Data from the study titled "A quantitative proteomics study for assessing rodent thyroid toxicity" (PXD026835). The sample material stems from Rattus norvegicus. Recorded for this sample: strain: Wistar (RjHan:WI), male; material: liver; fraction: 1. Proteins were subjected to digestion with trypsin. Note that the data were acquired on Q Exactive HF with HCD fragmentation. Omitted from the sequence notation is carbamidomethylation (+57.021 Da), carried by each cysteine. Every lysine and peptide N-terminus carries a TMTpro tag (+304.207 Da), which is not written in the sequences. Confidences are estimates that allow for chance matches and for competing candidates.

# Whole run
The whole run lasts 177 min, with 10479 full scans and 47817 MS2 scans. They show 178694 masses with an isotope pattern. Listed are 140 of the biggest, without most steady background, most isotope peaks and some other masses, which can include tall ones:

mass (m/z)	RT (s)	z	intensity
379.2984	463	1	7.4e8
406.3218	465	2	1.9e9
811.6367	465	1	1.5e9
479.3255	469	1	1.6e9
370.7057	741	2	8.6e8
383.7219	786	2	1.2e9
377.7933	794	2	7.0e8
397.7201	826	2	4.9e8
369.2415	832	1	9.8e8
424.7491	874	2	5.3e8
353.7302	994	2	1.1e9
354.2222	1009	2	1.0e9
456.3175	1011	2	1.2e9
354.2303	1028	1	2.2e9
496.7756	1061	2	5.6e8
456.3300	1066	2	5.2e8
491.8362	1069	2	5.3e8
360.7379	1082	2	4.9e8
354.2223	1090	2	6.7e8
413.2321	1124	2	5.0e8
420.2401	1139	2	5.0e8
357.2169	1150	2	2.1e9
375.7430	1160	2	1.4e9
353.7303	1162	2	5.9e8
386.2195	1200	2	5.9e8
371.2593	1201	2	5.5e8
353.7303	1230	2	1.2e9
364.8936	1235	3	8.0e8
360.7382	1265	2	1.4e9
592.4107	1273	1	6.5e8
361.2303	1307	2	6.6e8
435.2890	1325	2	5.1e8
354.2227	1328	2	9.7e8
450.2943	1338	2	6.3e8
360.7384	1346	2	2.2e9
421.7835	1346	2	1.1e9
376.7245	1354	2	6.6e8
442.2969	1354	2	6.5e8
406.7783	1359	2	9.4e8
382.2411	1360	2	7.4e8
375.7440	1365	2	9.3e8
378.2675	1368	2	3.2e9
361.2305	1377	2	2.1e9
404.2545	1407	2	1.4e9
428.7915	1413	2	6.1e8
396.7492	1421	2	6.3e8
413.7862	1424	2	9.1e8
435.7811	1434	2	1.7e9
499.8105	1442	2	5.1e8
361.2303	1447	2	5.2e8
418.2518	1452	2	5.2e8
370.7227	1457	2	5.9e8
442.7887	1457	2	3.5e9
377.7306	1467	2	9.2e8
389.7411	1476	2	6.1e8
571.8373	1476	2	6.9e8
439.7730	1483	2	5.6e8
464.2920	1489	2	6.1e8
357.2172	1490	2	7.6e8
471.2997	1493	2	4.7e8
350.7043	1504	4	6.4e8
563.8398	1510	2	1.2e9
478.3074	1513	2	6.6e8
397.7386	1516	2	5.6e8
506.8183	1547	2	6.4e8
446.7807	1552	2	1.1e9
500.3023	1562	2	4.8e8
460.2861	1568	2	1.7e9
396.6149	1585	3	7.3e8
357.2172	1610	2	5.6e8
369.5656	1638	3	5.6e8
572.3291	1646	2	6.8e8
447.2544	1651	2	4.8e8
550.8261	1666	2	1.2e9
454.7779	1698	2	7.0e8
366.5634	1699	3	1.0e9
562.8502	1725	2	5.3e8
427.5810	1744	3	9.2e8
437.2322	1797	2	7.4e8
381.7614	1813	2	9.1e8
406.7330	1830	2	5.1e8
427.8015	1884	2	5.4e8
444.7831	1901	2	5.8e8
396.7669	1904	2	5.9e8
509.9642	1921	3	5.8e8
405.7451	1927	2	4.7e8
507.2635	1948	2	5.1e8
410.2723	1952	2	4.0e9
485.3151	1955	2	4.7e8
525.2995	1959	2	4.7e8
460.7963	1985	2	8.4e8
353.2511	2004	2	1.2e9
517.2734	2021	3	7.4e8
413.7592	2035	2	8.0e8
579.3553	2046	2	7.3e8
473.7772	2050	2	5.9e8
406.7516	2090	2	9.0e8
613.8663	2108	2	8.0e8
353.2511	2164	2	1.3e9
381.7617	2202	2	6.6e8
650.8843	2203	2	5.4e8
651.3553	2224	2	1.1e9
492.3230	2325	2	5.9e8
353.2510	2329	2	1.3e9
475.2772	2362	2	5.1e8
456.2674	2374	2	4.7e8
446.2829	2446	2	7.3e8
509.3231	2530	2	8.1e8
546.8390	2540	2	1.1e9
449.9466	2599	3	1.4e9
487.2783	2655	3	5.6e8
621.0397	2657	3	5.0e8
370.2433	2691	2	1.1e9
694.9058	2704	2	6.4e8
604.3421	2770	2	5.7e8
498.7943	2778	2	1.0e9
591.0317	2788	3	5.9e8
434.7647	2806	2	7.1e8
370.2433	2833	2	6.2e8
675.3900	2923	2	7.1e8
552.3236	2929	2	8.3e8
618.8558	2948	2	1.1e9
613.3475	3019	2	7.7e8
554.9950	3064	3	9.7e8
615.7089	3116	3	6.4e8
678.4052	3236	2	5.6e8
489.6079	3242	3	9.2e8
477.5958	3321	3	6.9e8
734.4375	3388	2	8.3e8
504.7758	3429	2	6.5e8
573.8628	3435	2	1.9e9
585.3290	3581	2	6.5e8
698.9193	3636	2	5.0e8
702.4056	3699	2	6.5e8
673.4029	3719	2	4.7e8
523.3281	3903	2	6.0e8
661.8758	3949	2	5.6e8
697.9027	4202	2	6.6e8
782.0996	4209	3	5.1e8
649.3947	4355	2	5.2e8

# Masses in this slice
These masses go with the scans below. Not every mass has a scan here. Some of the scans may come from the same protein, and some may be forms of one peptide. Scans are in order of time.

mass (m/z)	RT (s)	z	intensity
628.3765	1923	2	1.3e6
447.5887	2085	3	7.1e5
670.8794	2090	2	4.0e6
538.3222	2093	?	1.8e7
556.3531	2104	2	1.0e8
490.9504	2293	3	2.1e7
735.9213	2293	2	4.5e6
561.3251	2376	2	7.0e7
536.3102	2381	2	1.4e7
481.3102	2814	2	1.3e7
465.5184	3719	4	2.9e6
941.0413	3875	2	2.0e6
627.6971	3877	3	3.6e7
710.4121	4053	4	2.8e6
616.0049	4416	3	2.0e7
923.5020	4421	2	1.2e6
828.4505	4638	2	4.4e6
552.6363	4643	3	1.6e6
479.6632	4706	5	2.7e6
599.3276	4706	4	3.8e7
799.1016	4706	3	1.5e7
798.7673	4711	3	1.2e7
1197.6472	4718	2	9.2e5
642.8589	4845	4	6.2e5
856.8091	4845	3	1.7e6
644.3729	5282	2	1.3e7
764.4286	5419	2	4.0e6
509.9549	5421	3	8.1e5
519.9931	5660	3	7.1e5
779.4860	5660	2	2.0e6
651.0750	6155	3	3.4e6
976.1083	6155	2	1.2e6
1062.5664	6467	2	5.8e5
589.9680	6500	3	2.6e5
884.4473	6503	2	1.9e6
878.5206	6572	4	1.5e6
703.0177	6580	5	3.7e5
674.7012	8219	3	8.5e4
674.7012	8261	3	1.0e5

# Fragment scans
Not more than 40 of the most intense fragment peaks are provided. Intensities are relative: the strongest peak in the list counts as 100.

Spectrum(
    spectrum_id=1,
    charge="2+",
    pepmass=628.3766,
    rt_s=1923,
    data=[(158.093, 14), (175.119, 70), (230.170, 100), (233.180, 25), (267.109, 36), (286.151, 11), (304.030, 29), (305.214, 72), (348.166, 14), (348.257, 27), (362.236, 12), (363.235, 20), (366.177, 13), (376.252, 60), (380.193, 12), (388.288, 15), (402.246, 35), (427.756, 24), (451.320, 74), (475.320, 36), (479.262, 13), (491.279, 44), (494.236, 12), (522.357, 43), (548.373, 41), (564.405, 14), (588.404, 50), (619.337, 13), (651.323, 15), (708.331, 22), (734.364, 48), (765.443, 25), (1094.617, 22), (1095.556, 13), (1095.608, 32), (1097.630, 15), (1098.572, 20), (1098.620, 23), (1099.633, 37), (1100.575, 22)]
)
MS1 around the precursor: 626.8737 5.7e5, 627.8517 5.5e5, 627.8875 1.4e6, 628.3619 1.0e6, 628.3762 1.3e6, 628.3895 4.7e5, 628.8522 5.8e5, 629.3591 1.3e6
Best candidate: AVIHEVQR (high)
Source protein: Cytochrome P450 2D26 (Cyp2d26, P10634) (or a close relative)
Identified fragments: y1+ (175.119), y3+ (402.246), b1+ (376.252), b2+ (475.320), b3+ (588.404), b4++ (363.235), b5++ (427.756), y1-NH3+ (158.093), y2-NH3+ (286.151), y5-NH3+ (651.323), a1+ (348.257), int. HEV-H2O (348.166), int. HEV (366.177), int. IHE (380.193), int. VIHE (479.262), int. HEVQ (494.236), tag ion (305.214)

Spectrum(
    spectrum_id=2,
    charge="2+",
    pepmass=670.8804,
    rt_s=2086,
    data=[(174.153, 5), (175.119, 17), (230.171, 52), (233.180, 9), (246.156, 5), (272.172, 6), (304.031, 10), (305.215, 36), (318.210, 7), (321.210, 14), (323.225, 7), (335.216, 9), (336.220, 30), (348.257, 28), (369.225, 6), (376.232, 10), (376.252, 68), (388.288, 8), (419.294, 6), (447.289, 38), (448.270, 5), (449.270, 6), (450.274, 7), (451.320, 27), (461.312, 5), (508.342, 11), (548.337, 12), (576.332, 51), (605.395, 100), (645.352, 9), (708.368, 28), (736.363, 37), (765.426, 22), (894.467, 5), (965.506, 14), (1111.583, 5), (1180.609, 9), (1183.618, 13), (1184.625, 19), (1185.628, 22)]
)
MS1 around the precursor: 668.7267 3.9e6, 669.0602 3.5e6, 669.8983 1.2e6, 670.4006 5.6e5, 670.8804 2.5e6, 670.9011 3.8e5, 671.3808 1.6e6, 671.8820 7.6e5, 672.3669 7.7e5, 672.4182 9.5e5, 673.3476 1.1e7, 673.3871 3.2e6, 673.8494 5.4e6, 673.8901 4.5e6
Best candidate: AAECPGK (very high)
Source protein: SEC24 homolog D, COPII coat complex component (ENSRNOG00000070921, A0A8I6AII2)
Identified fragments: y1+ (451.320), y2+ (508.342), y3+ (605.395), y4+ (765.426), y5+ (894.467), y6+ (965.506), b1+ (376.252), b2+ (447.289), b3+ (576.332), b4+ (736.363), a1+ (348.257), a2+ (419.294), a3+ (548.337), a4+ (708.368), tag ion (305.215)

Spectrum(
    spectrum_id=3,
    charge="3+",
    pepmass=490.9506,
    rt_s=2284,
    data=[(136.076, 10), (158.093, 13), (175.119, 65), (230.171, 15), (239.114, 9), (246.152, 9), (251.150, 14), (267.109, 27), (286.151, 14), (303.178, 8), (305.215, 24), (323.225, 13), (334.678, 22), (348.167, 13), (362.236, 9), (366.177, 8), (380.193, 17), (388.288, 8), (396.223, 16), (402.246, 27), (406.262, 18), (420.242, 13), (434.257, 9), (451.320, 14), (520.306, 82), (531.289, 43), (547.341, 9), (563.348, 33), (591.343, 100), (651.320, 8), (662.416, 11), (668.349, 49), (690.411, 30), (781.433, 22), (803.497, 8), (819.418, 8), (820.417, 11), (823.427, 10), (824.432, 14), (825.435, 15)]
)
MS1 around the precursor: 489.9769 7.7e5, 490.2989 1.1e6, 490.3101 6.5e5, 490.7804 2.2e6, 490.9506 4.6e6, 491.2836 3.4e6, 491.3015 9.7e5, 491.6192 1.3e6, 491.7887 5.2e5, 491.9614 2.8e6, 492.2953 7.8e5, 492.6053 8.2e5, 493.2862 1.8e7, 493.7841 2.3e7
Compared with scan 1, this peptide measures about 215.09 Da heavier. Shared peaks include scan 1's y1+ and y3+. Shifted by that mass: scan 1's b1+ to 591.343 (b3+ here), b2+ to 690.411 (b4+ here), b3+ to 803.497 (b5+ here).
Best candidate: TNAVIHEVQR (very high)
Source protein: Cytochrome P450 2D26 (Cyp2d26, P10634) (or a close relative)
Identified fragments: y1+ (175.119), y2+ (303.178), y3+ (402.246), y4+ (531.289), y5+ (668.349), y5++ (334.678), y6+ (781.433), b1+ (406.262), b2+ (520.306), b3+ (591.343), b4+ (690.411), b5+ (803.497), y1-NH3+ (158.093), y2-NH3+ (286.151), y5-NH3+ (651.320), a3+ (563.348), a4+ (662.416), int. HE-CO (239.114), int. IH (251.150), int. HE (267.109), int. HEV-H2O (348.167), int. HEV (366.177), int. IHE (380.193), tag ion (305.215)

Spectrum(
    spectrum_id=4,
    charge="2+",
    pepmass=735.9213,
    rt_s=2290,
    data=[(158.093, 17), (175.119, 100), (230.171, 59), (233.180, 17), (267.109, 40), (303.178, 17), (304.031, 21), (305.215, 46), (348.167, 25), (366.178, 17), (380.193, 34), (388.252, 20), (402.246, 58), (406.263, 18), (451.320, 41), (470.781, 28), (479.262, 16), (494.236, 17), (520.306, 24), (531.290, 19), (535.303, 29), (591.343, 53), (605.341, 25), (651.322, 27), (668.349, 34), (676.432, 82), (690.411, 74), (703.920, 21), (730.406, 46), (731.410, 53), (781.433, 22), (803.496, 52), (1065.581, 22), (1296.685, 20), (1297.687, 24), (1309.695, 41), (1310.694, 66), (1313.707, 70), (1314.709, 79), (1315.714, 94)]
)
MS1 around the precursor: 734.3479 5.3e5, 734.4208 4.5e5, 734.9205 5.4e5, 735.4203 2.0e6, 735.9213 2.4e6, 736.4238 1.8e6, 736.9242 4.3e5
The same neutral mass as scan 3, at another charge and at about the same time. Shared peaks include scan 3's b4+, b5+, y1+, y2+, y3+, y4+, y5+ and y6+.
Best candidate: TNAVIHEVQR (very high)
Source protein: Cytochrome P450 2D26 (Cyp2d26, P10634) (or a close relative)
Identified fragments: y1+ (175.119), y2+ (303.178), y3+ (402.246), y4+ (531.290), y5+ (668.349), y6+ (781.433), y9+ (1065.581), b1+ (406.263), b2+ (520.306), b3+ (591.343), b4+ (690.411), b5+ (803.496), b6++ (470.781), b7++ (535.303), y1-NH3+ (158.093), y5-NH3+ (651.322), int. HEV-H2O (348.167), int. HEV (366.178), int. IHE (380.193), int. VIHE (479.262), int. HEVQ (494.236), tag ion (305.215)

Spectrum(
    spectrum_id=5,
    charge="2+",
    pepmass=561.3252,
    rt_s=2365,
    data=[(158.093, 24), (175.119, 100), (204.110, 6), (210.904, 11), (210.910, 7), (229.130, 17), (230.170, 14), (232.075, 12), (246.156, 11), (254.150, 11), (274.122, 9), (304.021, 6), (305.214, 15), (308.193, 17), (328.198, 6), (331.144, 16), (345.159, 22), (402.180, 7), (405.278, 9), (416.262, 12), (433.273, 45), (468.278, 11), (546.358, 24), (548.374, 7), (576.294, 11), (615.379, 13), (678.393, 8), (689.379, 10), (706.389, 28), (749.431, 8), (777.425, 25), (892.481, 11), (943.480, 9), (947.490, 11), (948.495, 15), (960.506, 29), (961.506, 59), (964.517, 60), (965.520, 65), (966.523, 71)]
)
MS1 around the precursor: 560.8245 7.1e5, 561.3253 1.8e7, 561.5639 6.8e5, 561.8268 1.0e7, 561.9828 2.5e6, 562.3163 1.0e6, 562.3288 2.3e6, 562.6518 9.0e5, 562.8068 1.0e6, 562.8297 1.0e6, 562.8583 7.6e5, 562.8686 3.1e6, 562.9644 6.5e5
Best candidate: QLCAVAR (very high)
Source protein: Cytochrome P450 2D26 (Cyp2d26, P10634)
Identified fragments: y1+ (175.119), y2+ (246.156), y4+ (416.262), y5+ (576.294), y6+ (689.379), b1+ (433.273), b2+ (546.358), b3+ (706.389), b4+ (777.425), y1-NH3+ (158.093), y2-NH3+ (229.130), y3-NH3+ (328.198), a1+ (405.278), a3+ (678.393), a4+ (749.431), int. CAV (331.144), int. LCA (345.159), int. CAVA (402.180), tag ion (305.214)

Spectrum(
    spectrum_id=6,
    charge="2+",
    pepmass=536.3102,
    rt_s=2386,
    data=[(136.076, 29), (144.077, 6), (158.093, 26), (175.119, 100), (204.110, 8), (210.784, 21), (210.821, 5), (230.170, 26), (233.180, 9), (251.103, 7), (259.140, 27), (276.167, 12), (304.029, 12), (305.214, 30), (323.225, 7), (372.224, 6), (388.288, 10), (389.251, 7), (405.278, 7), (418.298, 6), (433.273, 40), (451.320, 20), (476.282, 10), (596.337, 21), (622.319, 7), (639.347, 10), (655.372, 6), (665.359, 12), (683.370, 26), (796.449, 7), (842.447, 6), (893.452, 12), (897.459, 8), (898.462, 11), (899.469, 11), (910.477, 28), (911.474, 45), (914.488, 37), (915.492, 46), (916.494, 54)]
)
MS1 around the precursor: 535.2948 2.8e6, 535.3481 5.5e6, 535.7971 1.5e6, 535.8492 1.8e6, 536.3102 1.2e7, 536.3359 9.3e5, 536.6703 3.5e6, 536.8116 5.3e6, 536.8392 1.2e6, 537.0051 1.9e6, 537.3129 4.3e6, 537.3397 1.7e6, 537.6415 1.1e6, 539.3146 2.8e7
Best candidate: not identified

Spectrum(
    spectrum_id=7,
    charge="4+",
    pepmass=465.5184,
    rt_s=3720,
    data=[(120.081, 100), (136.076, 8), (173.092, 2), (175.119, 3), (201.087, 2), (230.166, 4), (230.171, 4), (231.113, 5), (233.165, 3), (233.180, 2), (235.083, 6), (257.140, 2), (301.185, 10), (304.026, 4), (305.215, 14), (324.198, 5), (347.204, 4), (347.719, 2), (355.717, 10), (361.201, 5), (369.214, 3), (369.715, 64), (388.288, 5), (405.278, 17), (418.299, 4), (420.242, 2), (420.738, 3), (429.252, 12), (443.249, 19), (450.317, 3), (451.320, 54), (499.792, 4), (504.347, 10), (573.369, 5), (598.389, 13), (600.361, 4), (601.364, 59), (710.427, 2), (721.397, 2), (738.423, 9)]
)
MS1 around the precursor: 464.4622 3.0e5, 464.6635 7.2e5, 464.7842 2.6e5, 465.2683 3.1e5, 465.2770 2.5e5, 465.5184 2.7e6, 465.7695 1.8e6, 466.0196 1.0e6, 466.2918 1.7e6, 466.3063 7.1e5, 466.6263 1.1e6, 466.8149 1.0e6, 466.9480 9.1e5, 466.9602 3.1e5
Best candidate: no confident match

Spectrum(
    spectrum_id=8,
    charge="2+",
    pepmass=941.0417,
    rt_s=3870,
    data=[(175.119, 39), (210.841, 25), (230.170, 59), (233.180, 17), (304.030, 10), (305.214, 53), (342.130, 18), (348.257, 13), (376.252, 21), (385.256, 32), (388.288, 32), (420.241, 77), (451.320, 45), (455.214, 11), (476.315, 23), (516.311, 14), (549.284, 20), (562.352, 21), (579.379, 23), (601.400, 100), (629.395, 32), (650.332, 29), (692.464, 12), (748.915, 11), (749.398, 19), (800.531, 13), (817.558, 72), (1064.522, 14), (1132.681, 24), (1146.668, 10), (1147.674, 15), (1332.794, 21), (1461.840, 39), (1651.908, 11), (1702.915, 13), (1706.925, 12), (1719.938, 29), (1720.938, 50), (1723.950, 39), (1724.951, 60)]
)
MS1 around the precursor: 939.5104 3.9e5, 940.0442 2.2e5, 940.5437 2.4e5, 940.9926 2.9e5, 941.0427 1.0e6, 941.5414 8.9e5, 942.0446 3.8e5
Best candidate: DETVWEKPLR (very high)
Source protein: Cytochrome P450 2D26 (Cyp2d26, P10634) (or a close relative)
Identified fragments: y1+ (175.119), y3+ (385.256), y4+ (817.558), y6+ (1132.681), y8+ (1332.794), y9+ (1461.840), b1+ (420.241), b2+ (549.284), b3+ (650.332), b4+ (749.398), b6+ (1064.522), b7++ (748.915), y4-NH3+ (800.531), tag ion (305.214)

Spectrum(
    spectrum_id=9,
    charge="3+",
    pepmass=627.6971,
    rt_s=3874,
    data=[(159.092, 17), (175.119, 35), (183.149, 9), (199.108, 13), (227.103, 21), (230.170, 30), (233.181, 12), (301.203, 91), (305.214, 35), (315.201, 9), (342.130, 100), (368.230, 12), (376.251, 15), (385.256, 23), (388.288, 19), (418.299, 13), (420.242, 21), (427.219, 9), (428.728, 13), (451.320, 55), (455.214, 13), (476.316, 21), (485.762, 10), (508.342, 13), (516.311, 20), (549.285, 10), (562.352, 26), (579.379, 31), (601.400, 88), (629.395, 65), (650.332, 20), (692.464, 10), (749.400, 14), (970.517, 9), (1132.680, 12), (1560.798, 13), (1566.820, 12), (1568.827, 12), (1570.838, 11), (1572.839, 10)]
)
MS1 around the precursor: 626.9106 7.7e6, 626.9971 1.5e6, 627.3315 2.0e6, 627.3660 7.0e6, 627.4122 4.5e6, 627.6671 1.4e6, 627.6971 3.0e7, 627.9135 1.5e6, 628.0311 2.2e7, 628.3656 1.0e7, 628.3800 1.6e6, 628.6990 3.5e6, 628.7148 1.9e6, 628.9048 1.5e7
The same neutral mass as scan 8, at another charge and at about the same time. Shared peaks include that scan's b1+, b2+, b3+, b4+, y1+, y3+ and y6+.
Best candidate: DETVWEKPLR (very high)
Source protein: Cytochrome P450 2D26 (Cyp2d26, P10634) (or a close relative)
Identified fragments: y1+ (175.119), y3+ (385.256), y6+ (1132.680), b1+ (420.242), b2+ (549.285), b3+ (650.332), b4+ (749.400), y3-NH3+ (368.230), Imm-W (159.092), tag ion (305.214)

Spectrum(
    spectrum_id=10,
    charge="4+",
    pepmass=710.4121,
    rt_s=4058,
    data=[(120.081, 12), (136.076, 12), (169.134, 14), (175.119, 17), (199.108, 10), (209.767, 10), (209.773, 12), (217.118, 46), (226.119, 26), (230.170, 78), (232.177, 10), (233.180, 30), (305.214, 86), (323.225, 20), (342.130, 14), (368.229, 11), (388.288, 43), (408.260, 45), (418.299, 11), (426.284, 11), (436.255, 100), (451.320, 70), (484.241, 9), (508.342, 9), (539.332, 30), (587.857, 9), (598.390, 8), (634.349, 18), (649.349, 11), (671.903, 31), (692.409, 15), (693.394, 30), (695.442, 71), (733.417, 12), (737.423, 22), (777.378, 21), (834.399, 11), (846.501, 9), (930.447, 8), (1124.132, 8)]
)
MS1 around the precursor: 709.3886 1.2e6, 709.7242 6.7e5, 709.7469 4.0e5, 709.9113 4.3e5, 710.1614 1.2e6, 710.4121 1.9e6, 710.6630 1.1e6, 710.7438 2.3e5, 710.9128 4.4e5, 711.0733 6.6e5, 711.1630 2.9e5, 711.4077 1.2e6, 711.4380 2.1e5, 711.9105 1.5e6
Best candidate: MPEDGLSEDKKPFK at M+1 (high)
Source protein: Non-muscle caldesmon (Cald1, Q62736)
Identified fragments: y1+ (451.320), y2+ (598.390), y3+ (695.442), b1+ (436.255), b4+ (777.378), b5+ (834.399), a1+ (408.260), int. PED (342.130), Imm-F (120.081), tag ion (305.214)

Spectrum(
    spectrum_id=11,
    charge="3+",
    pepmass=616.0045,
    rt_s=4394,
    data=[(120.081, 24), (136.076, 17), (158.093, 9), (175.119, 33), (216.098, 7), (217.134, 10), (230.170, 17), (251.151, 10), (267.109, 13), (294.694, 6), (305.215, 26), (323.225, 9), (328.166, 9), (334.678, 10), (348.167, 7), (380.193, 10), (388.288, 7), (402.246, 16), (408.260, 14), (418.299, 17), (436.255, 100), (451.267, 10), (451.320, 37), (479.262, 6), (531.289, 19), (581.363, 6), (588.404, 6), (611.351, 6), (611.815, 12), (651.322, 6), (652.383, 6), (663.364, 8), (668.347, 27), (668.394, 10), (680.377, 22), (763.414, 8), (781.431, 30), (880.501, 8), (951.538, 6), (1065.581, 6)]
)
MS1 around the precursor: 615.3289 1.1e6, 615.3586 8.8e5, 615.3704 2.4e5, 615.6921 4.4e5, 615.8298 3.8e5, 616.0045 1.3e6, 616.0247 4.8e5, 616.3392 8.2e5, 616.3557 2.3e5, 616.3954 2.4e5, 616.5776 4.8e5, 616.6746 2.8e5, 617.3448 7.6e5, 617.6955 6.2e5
Relative to scan 3, the neutral mass is about 375.16 Da heavier. The peaks in common include scan 3's y1+, y3+, y4+, y5+ and y5++. Shifted by that mass: that scan's b1+ to 781.431 (b4+ here), b4+ to 1065.581 (b7+ here).
Best candidate: MPFTNAVIHEVQR (very high)
Source protein: Cytochrome P450 2D26 (Cyp2d26, P10634) (or a close relative)
Identified fragments: y1+ (175.119), y3+ (402.246), y4+ (531.289), y5+ (668.347), y5++ (334.678), y7+ (880.501), y8+ (951.538), b1+ (436.255), b3+ (680.377), b4+ (781.431), b7+ (1065.581), y1-NH3+ (158.093), y5-NH3+ (651.322), b4-H2O+ (763.414), a1+ (408.260), a3+ (652.383), int. TN (216.098), int. IH (251.151), int. HE (267.109), int. IHE (380.193), int. VIHE (479.262), Imm-F (120.081), tag ion (305.215)

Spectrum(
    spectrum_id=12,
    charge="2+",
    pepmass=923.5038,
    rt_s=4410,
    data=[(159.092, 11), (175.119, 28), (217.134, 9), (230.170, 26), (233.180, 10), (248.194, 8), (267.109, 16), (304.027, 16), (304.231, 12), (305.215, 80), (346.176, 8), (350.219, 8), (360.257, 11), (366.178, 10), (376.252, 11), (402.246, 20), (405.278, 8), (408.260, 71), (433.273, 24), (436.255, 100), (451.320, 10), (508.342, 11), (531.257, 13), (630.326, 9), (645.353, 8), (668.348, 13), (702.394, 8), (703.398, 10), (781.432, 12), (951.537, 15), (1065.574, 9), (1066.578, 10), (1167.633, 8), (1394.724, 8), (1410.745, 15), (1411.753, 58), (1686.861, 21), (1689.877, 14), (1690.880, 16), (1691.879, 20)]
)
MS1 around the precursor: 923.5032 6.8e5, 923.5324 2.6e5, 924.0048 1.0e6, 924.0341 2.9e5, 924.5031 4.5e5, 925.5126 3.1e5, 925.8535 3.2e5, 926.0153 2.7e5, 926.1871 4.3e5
The same neutral mass as scan 11, at another charge and at about the same time. The peaks in common include scan 11's b1+, b4+, b7+, y1+, y3+, y5+ and y8+.
Best candidate: MPFTNAVIHEVQR (very high)
Source protein: Cytochrome P450 2D26 (Cyp2d26, P10634) (or a close relative)
Identified fragments: y1+ (175.119), y3+ (402.246), y5+ (668.348), y8+ (951.537), y12+ (1410.745), b1+ (436.255), b4+ (781.432), b7+ (1065.574), a1+ (408.260), int. PFT (346.176), int. VIH (350.219), int. HEV (366.178), int. PFTNA (531.257), int. PFTNAV (630.326), tag ion (305.215), b7+ M+1 (1066.578)

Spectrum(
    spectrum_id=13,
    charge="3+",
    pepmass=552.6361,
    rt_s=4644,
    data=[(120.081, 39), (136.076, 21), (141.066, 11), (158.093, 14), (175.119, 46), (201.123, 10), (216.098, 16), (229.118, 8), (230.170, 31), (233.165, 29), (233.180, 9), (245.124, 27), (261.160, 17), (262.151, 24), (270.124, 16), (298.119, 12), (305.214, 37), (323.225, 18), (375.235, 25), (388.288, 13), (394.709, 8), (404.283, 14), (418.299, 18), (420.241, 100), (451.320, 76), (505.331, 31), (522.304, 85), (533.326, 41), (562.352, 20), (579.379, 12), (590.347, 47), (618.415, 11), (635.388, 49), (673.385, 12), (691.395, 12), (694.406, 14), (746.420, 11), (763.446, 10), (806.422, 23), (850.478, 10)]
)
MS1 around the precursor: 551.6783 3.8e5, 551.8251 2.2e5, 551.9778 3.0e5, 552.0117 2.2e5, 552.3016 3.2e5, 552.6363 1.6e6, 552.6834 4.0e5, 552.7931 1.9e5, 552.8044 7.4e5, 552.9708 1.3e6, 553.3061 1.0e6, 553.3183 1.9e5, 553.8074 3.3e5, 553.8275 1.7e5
Best candidate: DLGTDSQIFISR (very high)
Source protein: Rab GDP dissociation inhibitor beta (Gdi2, P50399)
Identified fragments: y1+ (175.119), y2+ (262.151), y3+ (375.235), y4+ (522.304), y5+ (635.388), y6+ (763.446), y7+ (850.478), b1+ (420.241), b2+ (533.326), b3+ (590.347), b4+ (691.395), b5+ (806.422), y1-NH3+ (158.093), y2-NH3+ (245.124), y6-NH3+ (746.420), b4-H2O+ (673.385), a2+ (505.331), a3+ (562.352), int. IS (201.123), int. SQ (216.098), int. IF-CO (233.165), int. IF (261.160), Imm-F (120.081), tag ion (305.214)

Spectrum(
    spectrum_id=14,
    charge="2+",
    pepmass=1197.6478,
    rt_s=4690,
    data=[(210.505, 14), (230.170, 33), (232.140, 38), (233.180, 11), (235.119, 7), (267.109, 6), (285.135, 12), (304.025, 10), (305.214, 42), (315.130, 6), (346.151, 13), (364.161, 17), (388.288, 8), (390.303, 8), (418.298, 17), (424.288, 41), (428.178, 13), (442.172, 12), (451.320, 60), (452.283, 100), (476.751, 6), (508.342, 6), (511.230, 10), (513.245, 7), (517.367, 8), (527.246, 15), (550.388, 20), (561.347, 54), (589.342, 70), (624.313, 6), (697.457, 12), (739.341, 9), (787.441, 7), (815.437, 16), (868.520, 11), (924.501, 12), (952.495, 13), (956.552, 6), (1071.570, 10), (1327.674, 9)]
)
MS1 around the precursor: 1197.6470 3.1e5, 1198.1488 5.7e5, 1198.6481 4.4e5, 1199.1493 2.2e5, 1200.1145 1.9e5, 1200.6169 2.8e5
Best candidate: FHPEHFLDAQGNFVK (very high)
Source protein: Cytochrome P450 2D26 (Cyp2d26, P10634) (or a close relative)
Identified fragments: y1+ (451.320), y2+ (550.388), y3+ (697.457), y5+ (868.520), b1+ (452.283), b2+ (589.342), b4+ (815.437), b5+ (952.495), b8+ (1327.674), a1+ (424.288), a2+ (561.347), a4+ (787.441), a5+ (924.501), int. HP (235.119), int. EH (267.109), int. HF (285.135), int. DAQ (315.130), int. HPE-H2O (346.151), int. HPE (364.161), int. PEHF (511.230), int. HFLD (513.245), int. PEHFL (624.313), int. PEHFLD (739.341), tag ion (305.214)

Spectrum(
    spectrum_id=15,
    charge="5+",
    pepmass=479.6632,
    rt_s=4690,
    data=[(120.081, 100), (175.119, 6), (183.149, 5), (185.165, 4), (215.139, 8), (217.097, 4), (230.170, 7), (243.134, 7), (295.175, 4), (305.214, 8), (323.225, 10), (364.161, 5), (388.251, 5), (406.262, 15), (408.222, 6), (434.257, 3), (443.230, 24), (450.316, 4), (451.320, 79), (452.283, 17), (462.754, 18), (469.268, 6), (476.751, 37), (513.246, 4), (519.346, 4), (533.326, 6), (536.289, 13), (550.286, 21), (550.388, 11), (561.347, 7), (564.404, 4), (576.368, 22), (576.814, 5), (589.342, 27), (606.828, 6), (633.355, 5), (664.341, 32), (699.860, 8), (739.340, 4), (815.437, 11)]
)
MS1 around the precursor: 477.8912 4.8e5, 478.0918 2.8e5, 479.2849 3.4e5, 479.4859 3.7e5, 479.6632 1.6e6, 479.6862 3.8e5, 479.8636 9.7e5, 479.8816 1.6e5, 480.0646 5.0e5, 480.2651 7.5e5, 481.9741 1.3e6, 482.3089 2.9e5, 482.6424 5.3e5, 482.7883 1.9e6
The same neutral mass as scan 14, at another charge and at about the same time. The peaks in common include that scan's b1+, b2+, b4+, y1+ and y2+.
Best candidate: FHPEHFLDAQGNFVK (very high)
Source protein: Cytochrome P450 2D26 (Cyp2d26, P10634) (or a close relative)
Identified fragments: y1+ (451.320), y2+ (550.388), b1+ (452.283), b2+ (589.342), b2++ (295.175), b4+ (815.437), b4++ (408.222), b5++ (476.751), b6++ (550.286), b7++ (606.828), b8++ (664.341), b8+++ (443.230), b9++ (699.860), a2+ (561.347), int. HPE (364.161), int. HFLD (513.246), int. PEHFLD (739.340), Imm-F (120.081), tag ion (305.214)

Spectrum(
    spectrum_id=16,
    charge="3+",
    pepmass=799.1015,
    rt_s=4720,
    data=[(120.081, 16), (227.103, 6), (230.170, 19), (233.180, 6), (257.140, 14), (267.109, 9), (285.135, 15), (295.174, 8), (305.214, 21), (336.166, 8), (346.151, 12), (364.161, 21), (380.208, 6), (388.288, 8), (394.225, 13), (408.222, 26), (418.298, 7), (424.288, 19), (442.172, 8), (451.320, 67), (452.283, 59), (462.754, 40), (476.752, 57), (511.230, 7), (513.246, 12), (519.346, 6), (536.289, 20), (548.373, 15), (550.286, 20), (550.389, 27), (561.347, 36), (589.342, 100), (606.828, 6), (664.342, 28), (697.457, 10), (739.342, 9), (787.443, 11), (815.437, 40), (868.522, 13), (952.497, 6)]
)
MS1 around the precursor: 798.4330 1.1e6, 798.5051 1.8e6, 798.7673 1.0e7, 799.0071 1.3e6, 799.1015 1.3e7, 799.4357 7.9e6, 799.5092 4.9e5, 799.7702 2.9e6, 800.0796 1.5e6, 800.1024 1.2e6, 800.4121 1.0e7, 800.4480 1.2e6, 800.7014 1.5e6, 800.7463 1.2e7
Best candidate: FHPEHFLDAQGNFVK at M+1 (very high)
Source protein: Cytochrome P450 2D26 (Cyp2d26, P10634) (or a close relative)
Identified fragments: y1+ (451.320), y2+ (550.389), y3+ (697.457), y5+ (868.522), b1+ (452.283), b2+ (589.342), b2++ (295.174), b4+ (815.437), b4++ (408.222), b5+ (952.497), b5++ (476.752), b6++ (550.286), b7++ (606.828), b8++ (664.342), a1+ (424.288), a2+ (561.347), a4+ (787.443), int. PE (227.103), int. HF-CO (257.140), int. EH (267.109), int. HF (285.135), int. HPE-H2O (346.151), int. HPE (364.161), int. PEHF (511.230), int. HFLD (513.246), int. PEHFLD (739.342), Imm-F (120.081), tag ion (305.214)

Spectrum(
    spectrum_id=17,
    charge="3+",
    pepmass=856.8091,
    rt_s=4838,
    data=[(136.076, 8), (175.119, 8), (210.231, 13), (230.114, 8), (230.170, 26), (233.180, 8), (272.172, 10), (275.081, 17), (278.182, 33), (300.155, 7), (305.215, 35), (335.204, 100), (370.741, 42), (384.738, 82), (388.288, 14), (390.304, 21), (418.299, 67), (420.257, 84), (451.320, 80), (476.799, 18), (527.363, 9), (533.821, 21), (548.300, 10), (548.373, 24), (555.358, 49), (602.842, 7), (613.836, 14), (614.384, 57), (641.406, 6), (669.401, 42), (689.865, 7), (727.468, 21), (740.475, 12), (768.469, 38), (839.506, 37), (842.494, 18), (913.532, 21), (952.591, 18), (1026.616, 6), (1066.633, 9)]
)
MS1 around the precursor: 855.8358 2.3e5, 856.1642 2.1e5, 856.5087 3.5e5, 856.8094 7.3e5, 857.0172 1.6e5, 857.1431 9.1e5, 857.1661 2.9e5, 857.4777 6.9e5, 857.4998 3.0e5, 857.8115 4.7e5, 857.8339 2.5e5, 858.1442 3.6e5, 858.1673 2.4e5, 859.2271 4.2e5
Best candidate: IHNVALNCSTQLADLYK (very high)
Source protein: SEC24 homolog D, COPII coat complex component (ENSRNOG00000070921, A0A8I6AII2)
Identified fragments: y1+ (451.320), y2+ (614.384), y3+ (727.468), y4+ (842.494), y5+ (913.532), y6+ (1026.616), b1+ (418.299), b2+ (555.358), b2++ (278.182), b3+ (669.401), b3++ (335.204), b4+ (768.469), b4++ (384.738), b5+ (839.506), b5++ (420.257), b6+ (952.591), b6++ (476.799), b7+ (1066.633), b7++ (533.821), b8++ (613.836), a1+ (390.304), a2+ (527.363), a3+ (641.406), a4+ (740.475), int. TQ (230.114), int. NC (275.081), int. LAD (300.155), Imm-Y (136.076), tag ion (305.215)

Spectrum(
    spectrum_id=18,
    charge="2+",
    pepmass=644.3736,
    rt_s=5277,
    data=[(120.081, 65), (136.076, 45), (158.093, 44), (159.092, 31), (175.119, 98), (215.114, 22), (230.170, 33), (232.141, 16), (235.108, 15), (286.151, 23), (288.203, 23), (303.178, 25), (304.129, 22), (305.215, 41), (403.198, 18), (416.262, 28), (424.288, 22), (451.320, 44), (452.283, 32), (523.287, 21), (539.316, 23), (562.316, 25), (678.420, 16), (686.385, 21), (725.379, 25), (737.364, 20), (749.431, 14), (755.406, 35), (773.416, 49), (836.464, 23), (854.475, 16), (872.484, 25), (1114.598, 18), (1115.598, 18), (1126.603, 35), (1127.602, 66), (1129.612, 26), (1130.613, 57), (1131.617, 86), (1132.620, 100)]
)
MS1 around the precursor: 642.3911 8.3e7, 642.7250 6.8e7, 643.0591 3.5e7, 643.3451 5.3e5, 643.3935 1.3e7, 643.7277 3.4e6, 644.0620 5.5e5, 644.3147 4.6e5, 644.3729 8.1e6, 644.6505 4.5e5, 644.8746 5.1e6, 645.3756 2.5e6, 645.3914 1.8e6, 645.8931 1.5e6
Best candidate: FSFSVLAGR (very high)
Source protein: Cytochrome P450 2D26 (Cyp2d26, P10634)
Identified fragments: y1+ (175.119), y2+ (232.141), y3+ (303.178), y4+ (416.262), y7+ (749.431), y8+ (836.464), b1+ (452.283), b2+ (539.316), b3+ (686.385), b4+ (773.416), b5+ (872.484), y1-NH3+ (158.093), y2-NH3+ (215.114), y3-NH3+ (286.151), b4-H2O+ (755.406), b5-H2O+ (854.475), a1+ (424.288), int. SF (235.108), Imm-F (120.081), tag ion (305.215)

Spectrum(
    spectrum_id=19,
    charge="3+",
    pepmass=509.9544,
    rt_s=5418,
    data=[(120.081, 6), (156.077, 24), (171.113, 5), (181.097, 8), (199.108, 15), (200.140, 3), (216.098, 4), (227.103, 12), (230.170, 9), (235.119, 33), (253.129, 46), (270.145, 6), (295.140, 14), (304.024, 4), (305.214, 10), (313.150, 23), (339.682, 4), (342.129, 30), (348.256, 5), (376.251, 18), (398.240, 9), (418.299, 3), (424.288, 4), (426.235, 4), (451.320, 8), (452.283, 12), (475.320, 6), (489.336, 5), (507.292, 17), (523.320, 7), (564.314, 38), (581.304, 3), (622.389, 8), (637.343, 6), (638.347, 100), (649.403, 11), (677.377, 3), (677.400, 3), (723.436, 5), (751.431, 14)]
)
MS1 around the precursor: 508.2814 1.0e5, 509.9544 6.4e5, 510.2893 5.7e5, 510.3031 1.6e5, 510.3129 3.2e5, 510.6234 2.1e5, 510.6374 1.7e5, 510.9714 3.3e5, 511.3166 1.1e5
Best candidate: FADIVPTNIPH (very high)
Source protein: Cytochrome P450 2D26 (Cyp2d26, P10634)
Identified fragments: y1+ (156.077), y2+ (253.129), y5+ (581.304), y6++ (339.682), b1+ (452.283), b2+ (523.320), b3+ (638.347), b4+ (751.431), y2-H2O+ (235.119), a1+ (424.288), a4+ (723.436), int. PT-CO (171.113), int. PT-H2O (181.097), int. PT (199.108), int. TN (216.098), int. PTN-H2O (295.140), int. PTN (313.150), int. PTNI (426.235), Imm-F (120.081), tag ion (305.214)

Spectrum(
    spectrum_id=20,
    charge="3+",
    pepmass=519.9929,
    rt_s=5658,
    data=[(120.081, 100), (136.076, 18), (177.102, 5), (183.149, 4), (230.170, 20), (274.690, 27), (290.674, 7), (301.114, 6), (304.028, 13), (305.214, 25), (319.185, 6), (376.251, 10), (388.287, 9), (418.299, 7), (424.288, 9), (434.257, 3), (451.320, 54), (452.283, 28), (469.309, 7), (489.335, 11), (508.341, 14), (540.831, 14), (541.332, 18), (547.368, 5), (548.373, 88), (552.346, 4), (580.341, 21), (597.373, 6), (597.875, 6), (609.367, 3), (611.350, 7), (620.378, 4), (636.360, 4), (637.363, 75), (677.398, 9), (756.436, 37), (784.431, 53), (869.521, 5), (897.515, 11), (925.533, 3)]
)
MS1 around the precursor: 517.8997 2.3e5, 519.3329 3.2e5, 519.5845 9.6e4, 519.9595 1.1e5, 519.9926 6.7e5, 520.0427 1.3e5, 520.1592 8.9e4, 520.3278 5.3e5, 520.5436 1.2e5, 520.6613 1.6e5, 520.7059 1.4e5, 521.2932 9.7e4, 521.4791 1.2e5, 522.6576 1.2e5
Best candidate: FQGFLIPK (very high)
Source protein: Cytochrome P450 2D26 (Cyp2d26, P10634)
Identified fragments: y1+ (451.320), y2+ (548.373), y2++ (274.690), b1+ (452.283), b2+ (580.341), b3+ (637.363), b4+ (784.431), b5+ (897.515), a1+ (424.288), a2+ (552.346), a3+ (609.367), a4+ (756.436), a5+ (869.521), Imm-F (120.081), tag ion (305.214)

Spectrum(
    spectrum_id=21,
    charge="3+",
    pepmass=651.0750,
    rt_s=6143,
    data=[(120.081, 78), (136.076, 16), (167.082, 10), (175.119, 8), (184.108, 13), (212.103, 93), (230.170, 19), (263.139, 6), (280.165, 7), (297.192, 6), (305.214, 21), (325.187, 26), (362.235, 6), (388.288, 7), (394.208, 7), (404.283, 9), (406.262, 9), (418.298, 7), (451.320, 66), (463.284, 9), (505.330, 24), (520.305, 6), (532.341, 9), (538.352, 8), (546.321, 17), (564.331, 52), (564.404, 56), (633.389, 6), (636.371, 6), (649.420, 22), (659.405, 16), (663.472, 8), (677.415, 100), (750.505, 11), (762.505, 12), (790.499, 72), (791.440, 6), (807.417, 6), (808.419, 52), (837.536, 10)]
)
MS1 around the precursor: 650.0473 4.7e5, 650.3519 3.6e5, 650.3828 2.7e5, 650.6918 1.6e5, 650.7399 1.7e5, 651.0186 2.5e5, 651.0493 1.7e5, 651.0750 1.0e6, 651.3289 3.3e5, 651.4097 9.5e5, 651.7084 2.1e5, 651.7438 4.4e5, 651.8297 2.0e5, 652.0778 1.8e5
Best candidate: GTTLIPNLSSVLK (very high)
Source protein: Cytochrome P450 2D26 (Cyp2d26, P10634) (or a close relative)
Identified fragments: y1+ (451.320), y2+ (564.404), y3+ (663.472), y4+ (750.505), y5+ (837.536), b1+ (362.235), b2+ (463.284), b3+ (564.331), b4+ (677.415), b5+ (790.499), b3-H2O+ (546.321), b4-H2O+ (659.405), a4+ (649.420), a5+ (762.505), int. PN-CO (184.108), int. PN (212.103), int. IPN (325.187), tag ion (305.214)

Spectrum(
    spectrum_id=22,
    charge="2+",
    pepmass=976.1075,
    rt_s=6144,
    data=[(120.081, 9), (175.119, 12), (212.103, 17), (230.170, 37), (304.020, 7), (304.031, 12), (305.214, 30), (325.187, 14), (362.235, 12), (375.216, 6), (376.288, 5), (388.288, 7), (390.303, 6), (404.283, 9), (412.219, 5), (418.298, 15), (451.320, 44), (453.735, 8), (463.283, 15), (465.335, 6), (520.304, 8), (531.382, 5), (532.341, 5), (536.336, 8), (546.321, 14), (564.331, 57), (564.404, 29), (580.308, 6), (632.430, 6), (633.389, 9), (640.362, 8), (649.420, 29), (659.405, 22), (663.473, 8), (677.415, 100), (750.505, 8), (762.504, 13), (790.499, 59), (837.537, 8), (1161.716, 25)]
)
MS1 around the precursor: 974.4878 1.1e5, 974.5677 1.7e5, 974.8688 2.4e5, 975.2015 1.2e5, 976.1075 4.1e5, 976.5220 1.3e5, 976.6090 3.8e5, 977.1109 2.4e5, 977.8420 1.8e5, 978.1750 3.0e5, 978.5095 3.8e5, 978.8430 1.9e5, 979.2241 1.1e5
Same neutral mass as scan 21, in a different charge state and at about the same time. Recurring here: that scan's b3+, b4+, b5+, y1+, y2+, y3+, y4+ and y5+.
Best candidate: GTTLIPNLSSVLK (very high)
Source protein: Cytochrome P450 2D26 (Cyp2d26, P10634) (or a close relative)
Identified fragments: y1+ (451.320), y2+ (564.404), y3+ (663.473), y4+ (750.505), y5+ (837.537), y8+ (1161.716), b1+ (362.235), b2+ (463.283), b3+ (564.331), b4+ (677.415), b5+ (790.499), b3-H2O+ (546.321), b4-H2O+ (659.405), a3+ (536.336), a4+ (649.420), a5+ (762.504), int. PN (212.103), int. IPN (325.187), int. PNLS (412.219), tag ion (305.214)

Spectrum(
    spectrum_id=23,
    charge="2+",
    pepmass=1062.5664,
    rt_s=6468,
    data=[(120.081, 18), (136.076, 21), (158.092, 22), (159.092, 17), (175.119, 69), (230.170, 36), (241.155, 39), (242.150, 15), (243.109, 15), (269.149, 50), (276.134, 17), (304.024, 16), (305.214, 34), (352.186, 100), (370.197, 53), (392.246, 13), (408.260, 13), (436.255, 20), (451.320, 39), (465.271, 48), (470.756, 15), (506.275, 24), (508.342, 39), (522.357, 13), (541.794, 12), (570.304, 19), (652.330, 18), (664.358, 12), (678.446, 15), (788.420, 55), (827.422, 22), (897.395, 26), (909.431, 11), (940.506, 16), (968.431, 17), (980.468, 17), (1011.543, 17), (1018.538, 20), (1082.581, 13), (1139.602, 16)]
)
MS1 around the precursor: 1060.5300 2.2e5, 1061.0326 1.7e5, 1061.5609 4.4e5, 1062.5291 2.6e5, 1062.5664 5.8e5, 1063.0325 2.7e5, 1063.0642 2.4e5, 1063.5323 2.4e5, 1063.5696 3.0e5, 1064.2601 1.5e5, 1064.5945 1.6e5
Best candidate: SCETDALINFFAK (high)
Source protein: SEC24 homolog D, COPII coat complex component (ENSRNOG00000070921, A0A8I6AII2)
Identified fragments: y1+ (451.320), y2+ (522.357), b1+ (392.246), b5+ (897.395), b6+ (968.431), Imm-F (120.081), tag ion (305.214)

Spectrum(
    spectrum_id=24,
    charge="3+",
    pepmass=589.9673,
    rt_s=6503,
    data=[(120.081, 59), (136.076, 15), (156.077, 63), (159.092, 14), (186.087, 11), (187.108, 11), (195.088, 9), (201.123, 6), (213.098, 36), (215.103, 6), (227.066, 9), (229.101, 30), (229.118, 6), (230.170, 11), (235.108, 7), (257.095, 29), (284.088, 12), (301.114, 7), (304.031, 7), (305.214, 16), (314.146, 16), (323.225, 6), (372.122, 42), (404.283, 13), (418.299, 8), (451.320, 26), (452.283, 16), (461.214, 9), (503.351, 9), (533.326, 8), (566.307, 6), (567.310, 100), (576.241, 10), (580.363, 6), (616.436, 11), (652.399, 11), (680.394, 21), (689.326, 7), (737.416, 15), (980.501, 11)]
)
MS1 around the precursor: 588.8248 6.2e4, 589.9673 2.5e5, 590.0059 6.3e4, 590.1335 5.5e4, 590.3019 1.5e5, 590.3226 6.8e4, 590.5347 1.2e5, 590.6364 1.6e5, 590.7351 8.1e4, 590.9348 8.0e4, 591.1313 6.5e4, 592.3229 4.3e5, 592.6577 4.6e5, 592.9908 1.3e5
Best candidate: FDLGQDVIDFTGH (very high)
Source protein: Rab GDP dissociation inhibitor beta (Gdi2, P50399) (or a close relative)
Identified fragments: y1+ (156.077), y2+ (213.098), y3+ (314.146), y4+ (461.214), y5+ (576.241), y6+ (689.326), b1+ (452.283), b2+ (567.310), b3+ (680.394), b4+ (737.416), b6+ (980.501), y2-H2O+ (195.088), a3+ (652.399), int. GQ (186.087), int. DV-CO (187.108), int. DL-CO (201.123), int. DV (215.103), int. DL (229.118), int. GQD (301.114), Imm-F (120.081), tag ion (305.214)

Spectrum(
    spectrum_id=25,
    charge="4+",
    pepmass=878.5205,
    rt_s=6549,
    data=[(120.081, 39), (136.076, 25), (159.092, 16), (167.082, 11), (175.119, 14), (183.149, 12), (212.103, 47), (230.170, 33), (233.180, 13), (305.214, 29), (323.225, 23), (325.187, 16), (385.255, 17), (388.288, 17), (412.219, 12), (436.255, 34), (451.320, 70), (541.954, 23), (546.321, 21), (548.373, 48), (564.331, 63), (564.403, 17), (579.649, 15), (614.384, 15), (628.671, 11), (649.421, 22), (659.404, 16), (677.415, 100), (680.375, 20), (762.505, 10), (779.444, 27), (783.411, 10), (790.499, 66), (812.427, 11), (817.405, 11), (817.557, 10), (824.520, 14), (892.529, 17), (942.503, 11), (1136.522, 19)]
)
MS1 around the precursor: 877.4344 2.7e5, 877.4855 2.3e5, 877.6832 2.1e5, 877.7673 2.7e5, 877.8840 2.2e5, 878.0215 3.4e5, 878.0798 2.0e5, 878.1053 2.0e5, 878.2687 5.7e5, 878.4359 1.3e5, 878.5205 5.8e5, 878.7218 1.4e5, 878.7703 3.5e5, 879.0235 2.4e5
Best candidate: GTTLIPNLSSVLKDETVWEKPLR at M+2 (high)
Source protein: Cytochrome P450 2D26 (Cyp2d26, P10634) (or a close relative)
Identified fragments: y1+ (175.119), y3+ (385.255), y4+ (817.557), b3+ (564.331), b4+ (677.415), b5+ (790.499), b3-H2O+ (546.321), b4-H2O+ (659.404), a4+ (649.421), a5+ (762.505), int. IPN (325.187), int. PNLS (412.219), Imm-W (159.092), tag ion (305.214)

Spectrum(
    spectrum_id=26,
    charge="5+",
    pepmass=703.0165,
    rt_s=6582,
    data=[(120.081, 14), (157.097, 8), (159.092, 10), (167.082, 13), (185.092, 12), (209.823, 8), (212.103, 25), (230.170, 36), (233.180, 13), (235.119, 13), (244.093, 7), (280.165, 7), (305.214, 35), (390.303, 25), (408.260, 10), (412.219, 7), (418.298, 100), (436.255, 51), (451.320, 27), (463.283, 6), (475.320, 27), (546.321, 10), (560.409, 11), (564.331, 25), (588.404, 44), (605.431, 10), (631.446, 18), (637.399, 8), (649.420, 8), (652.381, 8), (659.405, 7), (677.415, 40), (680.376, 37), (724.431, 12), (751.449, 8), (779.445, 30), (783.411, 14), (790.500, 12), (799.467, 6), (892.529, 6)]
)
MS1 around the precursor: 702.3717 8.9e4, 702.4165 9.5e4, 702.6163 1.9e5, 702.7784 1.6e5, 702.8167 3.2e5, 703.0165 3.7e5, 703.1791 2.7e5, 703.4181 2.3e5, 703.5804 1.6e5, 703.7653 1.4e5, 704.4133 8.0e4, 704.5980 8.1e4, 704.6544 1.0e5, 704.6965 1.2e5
Best candidate: GTTLIPNLSSVLKDETVWEKPLR at M+2 (very low); else GTTLIPN(+0.98)LSSVLKDETVWEKPLR at M+1 (very low)
Deamidation and a 13C precursor both add about 1 Da.
Source protein: Cytochrome P450 2D26 (Cyp2d26, P10634) (or a close relative), if the peptide is right
Identified fragments, assuming the first: b2+ (463.283), b3+ (564.331), b4+ (677.415), b5+ (790.500), b3-H2O+ (546.321), b4-H2O+ (659.405), a4+ (649.420), Imm-W (159.092), tag ion (305.214)

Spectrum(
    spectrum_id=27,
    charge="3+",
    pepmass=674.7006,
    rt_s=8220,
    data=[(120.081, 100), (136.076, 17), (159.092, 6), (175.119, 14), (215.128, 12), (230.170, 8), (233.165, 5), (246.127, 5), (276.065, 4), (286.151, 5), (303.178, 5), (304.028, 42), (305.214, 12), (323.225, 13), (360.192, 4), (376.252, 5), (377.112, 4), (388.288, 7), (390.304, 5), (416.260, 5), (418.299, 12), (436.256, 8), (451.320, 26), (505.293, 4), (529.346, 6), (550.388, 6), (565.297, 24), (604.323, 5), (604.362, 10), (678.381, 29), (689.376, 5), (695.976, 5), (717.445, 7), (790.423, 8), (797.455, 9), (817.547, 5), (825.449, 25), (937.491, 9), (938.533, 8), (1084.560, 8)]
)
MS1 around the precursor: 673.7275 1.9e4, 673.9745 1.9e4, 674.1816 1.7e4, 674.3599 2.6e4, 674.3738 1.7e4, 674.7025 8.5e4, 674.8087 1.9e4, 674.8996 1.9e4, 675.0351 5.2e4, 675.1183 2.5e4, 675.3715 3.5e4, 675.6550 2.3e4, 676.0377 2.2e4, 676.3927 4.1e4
Best candidate: MELFLFFTCLLQR (very high)
Source protein: Cytochrome P450 2D26 (Cyp2d26, P10634) (or a close relative)
Identified fragments: y1+ (175.119), y2+ (303.178), y3+ (416.260), y4+ (529.346), y5+ (689.376), y6+ (790.423), y7+ (937.491), y8+ (1084.560), b1+ (436.256), b2+ (565.297), b3+ (678.381), b4+ (825.449), b5+ (938.533), y2-NH3+ (286.151), a4+ (797.455), Imm-F (120.081), tag ion (305.214)

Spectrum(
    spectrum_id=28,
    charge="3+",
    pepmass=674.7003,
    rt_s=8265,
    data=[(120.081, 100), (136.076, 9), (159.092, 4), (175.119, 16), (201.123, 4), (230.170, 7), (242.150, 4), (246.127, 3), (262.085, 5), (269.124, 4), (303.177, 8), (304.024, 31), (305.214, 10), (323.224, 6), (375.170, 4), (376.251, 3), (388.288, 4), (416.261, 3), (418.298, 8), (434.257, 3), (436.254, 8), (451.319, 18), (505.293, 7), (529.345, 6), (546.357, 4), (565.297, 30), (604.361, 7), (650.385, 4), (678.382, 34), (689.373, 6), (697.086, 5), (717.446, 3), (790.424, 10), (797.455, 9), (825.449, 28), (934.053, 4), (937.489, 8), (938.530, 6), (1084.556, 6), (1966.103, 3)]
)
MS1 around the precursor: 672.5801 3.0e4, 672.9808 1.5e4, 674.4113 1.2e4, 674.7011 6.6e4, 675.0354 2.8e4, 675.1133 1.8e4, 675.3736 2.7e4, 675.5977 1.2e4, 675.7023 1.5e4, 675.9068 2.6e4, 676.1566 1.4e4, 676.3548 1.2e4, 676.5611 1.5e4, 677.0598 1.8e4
Same precursor as scan 27. Recurring here: that scan's y1+, y2+, y3+, y4+, y5+, y6+, y7+ and y8+.
Best candidate: MELFLFFTCLLQR (very high)
Source protein: Cytochrome P450 2D26 (Cyp2d26, P10634) (or a close relative)
Identified fragments: y1+ (175.119), y2+ (303.177), y3+ (416.261), y4+ (529.345), y5+ (689.373), y6+ (790.424), y7+ (937.489), y8+ (1084.556), b1+ (436.254), b2+ (565.297), b3+ (678.382), b4+ (825.449), b5+ (938.530), a3+ (650.385), a4+ (797.455), int. LQ (242.150), int. TC (262.085), int. TCL (375.170), Imm-F (120.081), tag ion (305.214)

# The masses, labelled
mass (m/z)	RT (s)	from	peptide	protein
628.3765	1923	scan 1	AVIHEVQR	Cyp2d26 (or a close relative)
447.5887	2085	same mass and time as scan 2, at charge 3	AAECPGK	SEC24 homolog D, COPII coat complex component (A0A8I6AII2)
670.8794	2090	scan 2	AAECPGK	SEC24 homolog D, COPII coat complex component (A0A8I6AII2)
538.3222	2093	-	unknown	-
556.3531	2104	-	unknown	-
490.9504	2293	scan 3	TNAVIHEVQR	Cyp2d26 (or a close relative)
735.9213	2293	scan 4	TNAVIHEVQR	Cyp2d26 (or a close relative)
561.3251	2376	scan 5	QLCAVAR	Cyp2d26
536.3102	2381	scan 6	unknown	-
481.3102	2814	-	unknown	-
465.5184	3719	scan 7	unknown	-
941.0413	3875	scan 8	DETVWEKPLR	Cyp2d26 (or a close relative)
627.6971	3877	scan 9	DETVWEKPLR	Cyp2d26 (or a close relative)
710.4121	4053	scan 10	MPEDGLSEDKKPFK at M+1	Cald1
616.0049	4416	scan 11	MPFTNAVIHEVQR	Cyp2d26 (or a close relative)
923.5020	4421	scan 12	MPFTNAVIHEVQR	Cyp2d26 (or a close relative)
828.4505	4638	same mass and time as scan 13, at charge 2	DLGTDSQIFISR	Gdi2
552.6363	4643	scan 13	DLGTDSQIFISR	Gdi2
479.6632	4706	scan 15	FHPEHFLDAQGNFVK	Cyp2d26 (or a close relative)
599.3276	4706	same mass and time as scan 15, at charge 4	FHPEHFLDAQGNFVK	Cyp2d26 (or a close relative)
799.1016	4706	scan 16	FHPEHFLDAQGNFVK at M+1	Cyp2d26 (or a close relative)
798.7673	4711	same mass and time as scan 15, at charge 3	FHPEHFLDAQGNFVK	Cyp2d26 (or a close relative)
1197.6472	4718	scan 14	FHPEHFLDAQGNFVK	Cyp2d26 (or a close relative)
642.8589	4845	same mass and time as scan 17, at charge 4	IHNVALNCSTQLADLYK	SEC24 homolog D, COPII coat complex component (A0A8I6AII2)
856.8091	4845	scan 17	IHNVALNCSTQLADLYK	SEC24 homolog D, COPII coat complex component (A0A8I6AII2)
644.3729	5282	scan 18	FSFSVLAGR	Cyp2d26
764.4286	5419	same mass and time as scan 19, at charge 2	FADIVPTNIPH	Cyp2d26
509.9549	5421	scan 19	FADIVPTNIPH	Cyp2d26
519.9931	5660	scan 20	FQGFLIPK	Cyp2d26
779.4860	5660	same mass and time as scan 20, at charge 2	FQGFLIPK	Cyp2d26
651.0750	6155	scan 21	GTTLIPNLSSVLK	Cyp2d26 (or a close relative)
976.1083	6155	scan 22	GTTLIPNLSSVLK	Cyp2d26 (or a close relative)
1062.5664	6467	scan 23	SCETDALINFFAK	SEC24 homolog D, COPII coat complex component (A0A8I6AII2)
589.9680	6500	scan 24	FDLGQDVIDFTGH	Gdi2 (or a close relative)
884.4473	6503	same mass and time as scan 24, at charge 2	FDLGQDVIDFTGH	Gdi2 (or a close relative)
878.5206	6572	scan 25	GTTLIPNLSSVLKDETVWEKPLR at M+2	Cyp2d26 (or a close relative)
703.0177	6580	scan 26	GTTLIPNLSSVLKDETVWEKPLR at M+2 (only a guess)	Cyp2d26 (or a close relative), if the peptide is right
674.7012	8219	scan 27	MELFLFFTCLLQR	Cyp2d26 (or a close relative)
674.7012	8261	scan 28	MELFLFFTCLLQR	Cyp2d26 (or a close relative)

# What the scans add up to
- Scans 1, 3, 4, 5, 8, 9, 11, 12, 14, 15, 16, 18, 19, 20, 21, 22, 25, 27 and 28: 12 peptides of Cytochrome P450 2D26 (Cyp2d26, P10634). These scans cover residues 356-379, 387-432, 454-475 and 494-500 of its 500 residues. 8 of the peptides could also come from a close relative. Scan 26 may belong here too.
- Scans 2, 17 and 23: 3 peptides of SEC24 homolog D, COPII coat complex component (ENSRNOG00000070921, A0A8I6AII2). These scans cover residues 590-596 and 782-811 of its 1052 residues.
- Scans 13 and 24: 2 peptides of Rab GDP dissociation inhibitor beta (Gdi2, P50399). These scans cover residues 175-187 and 391-402 of its 445 residues. 1 of the peptides could also come from a close relative.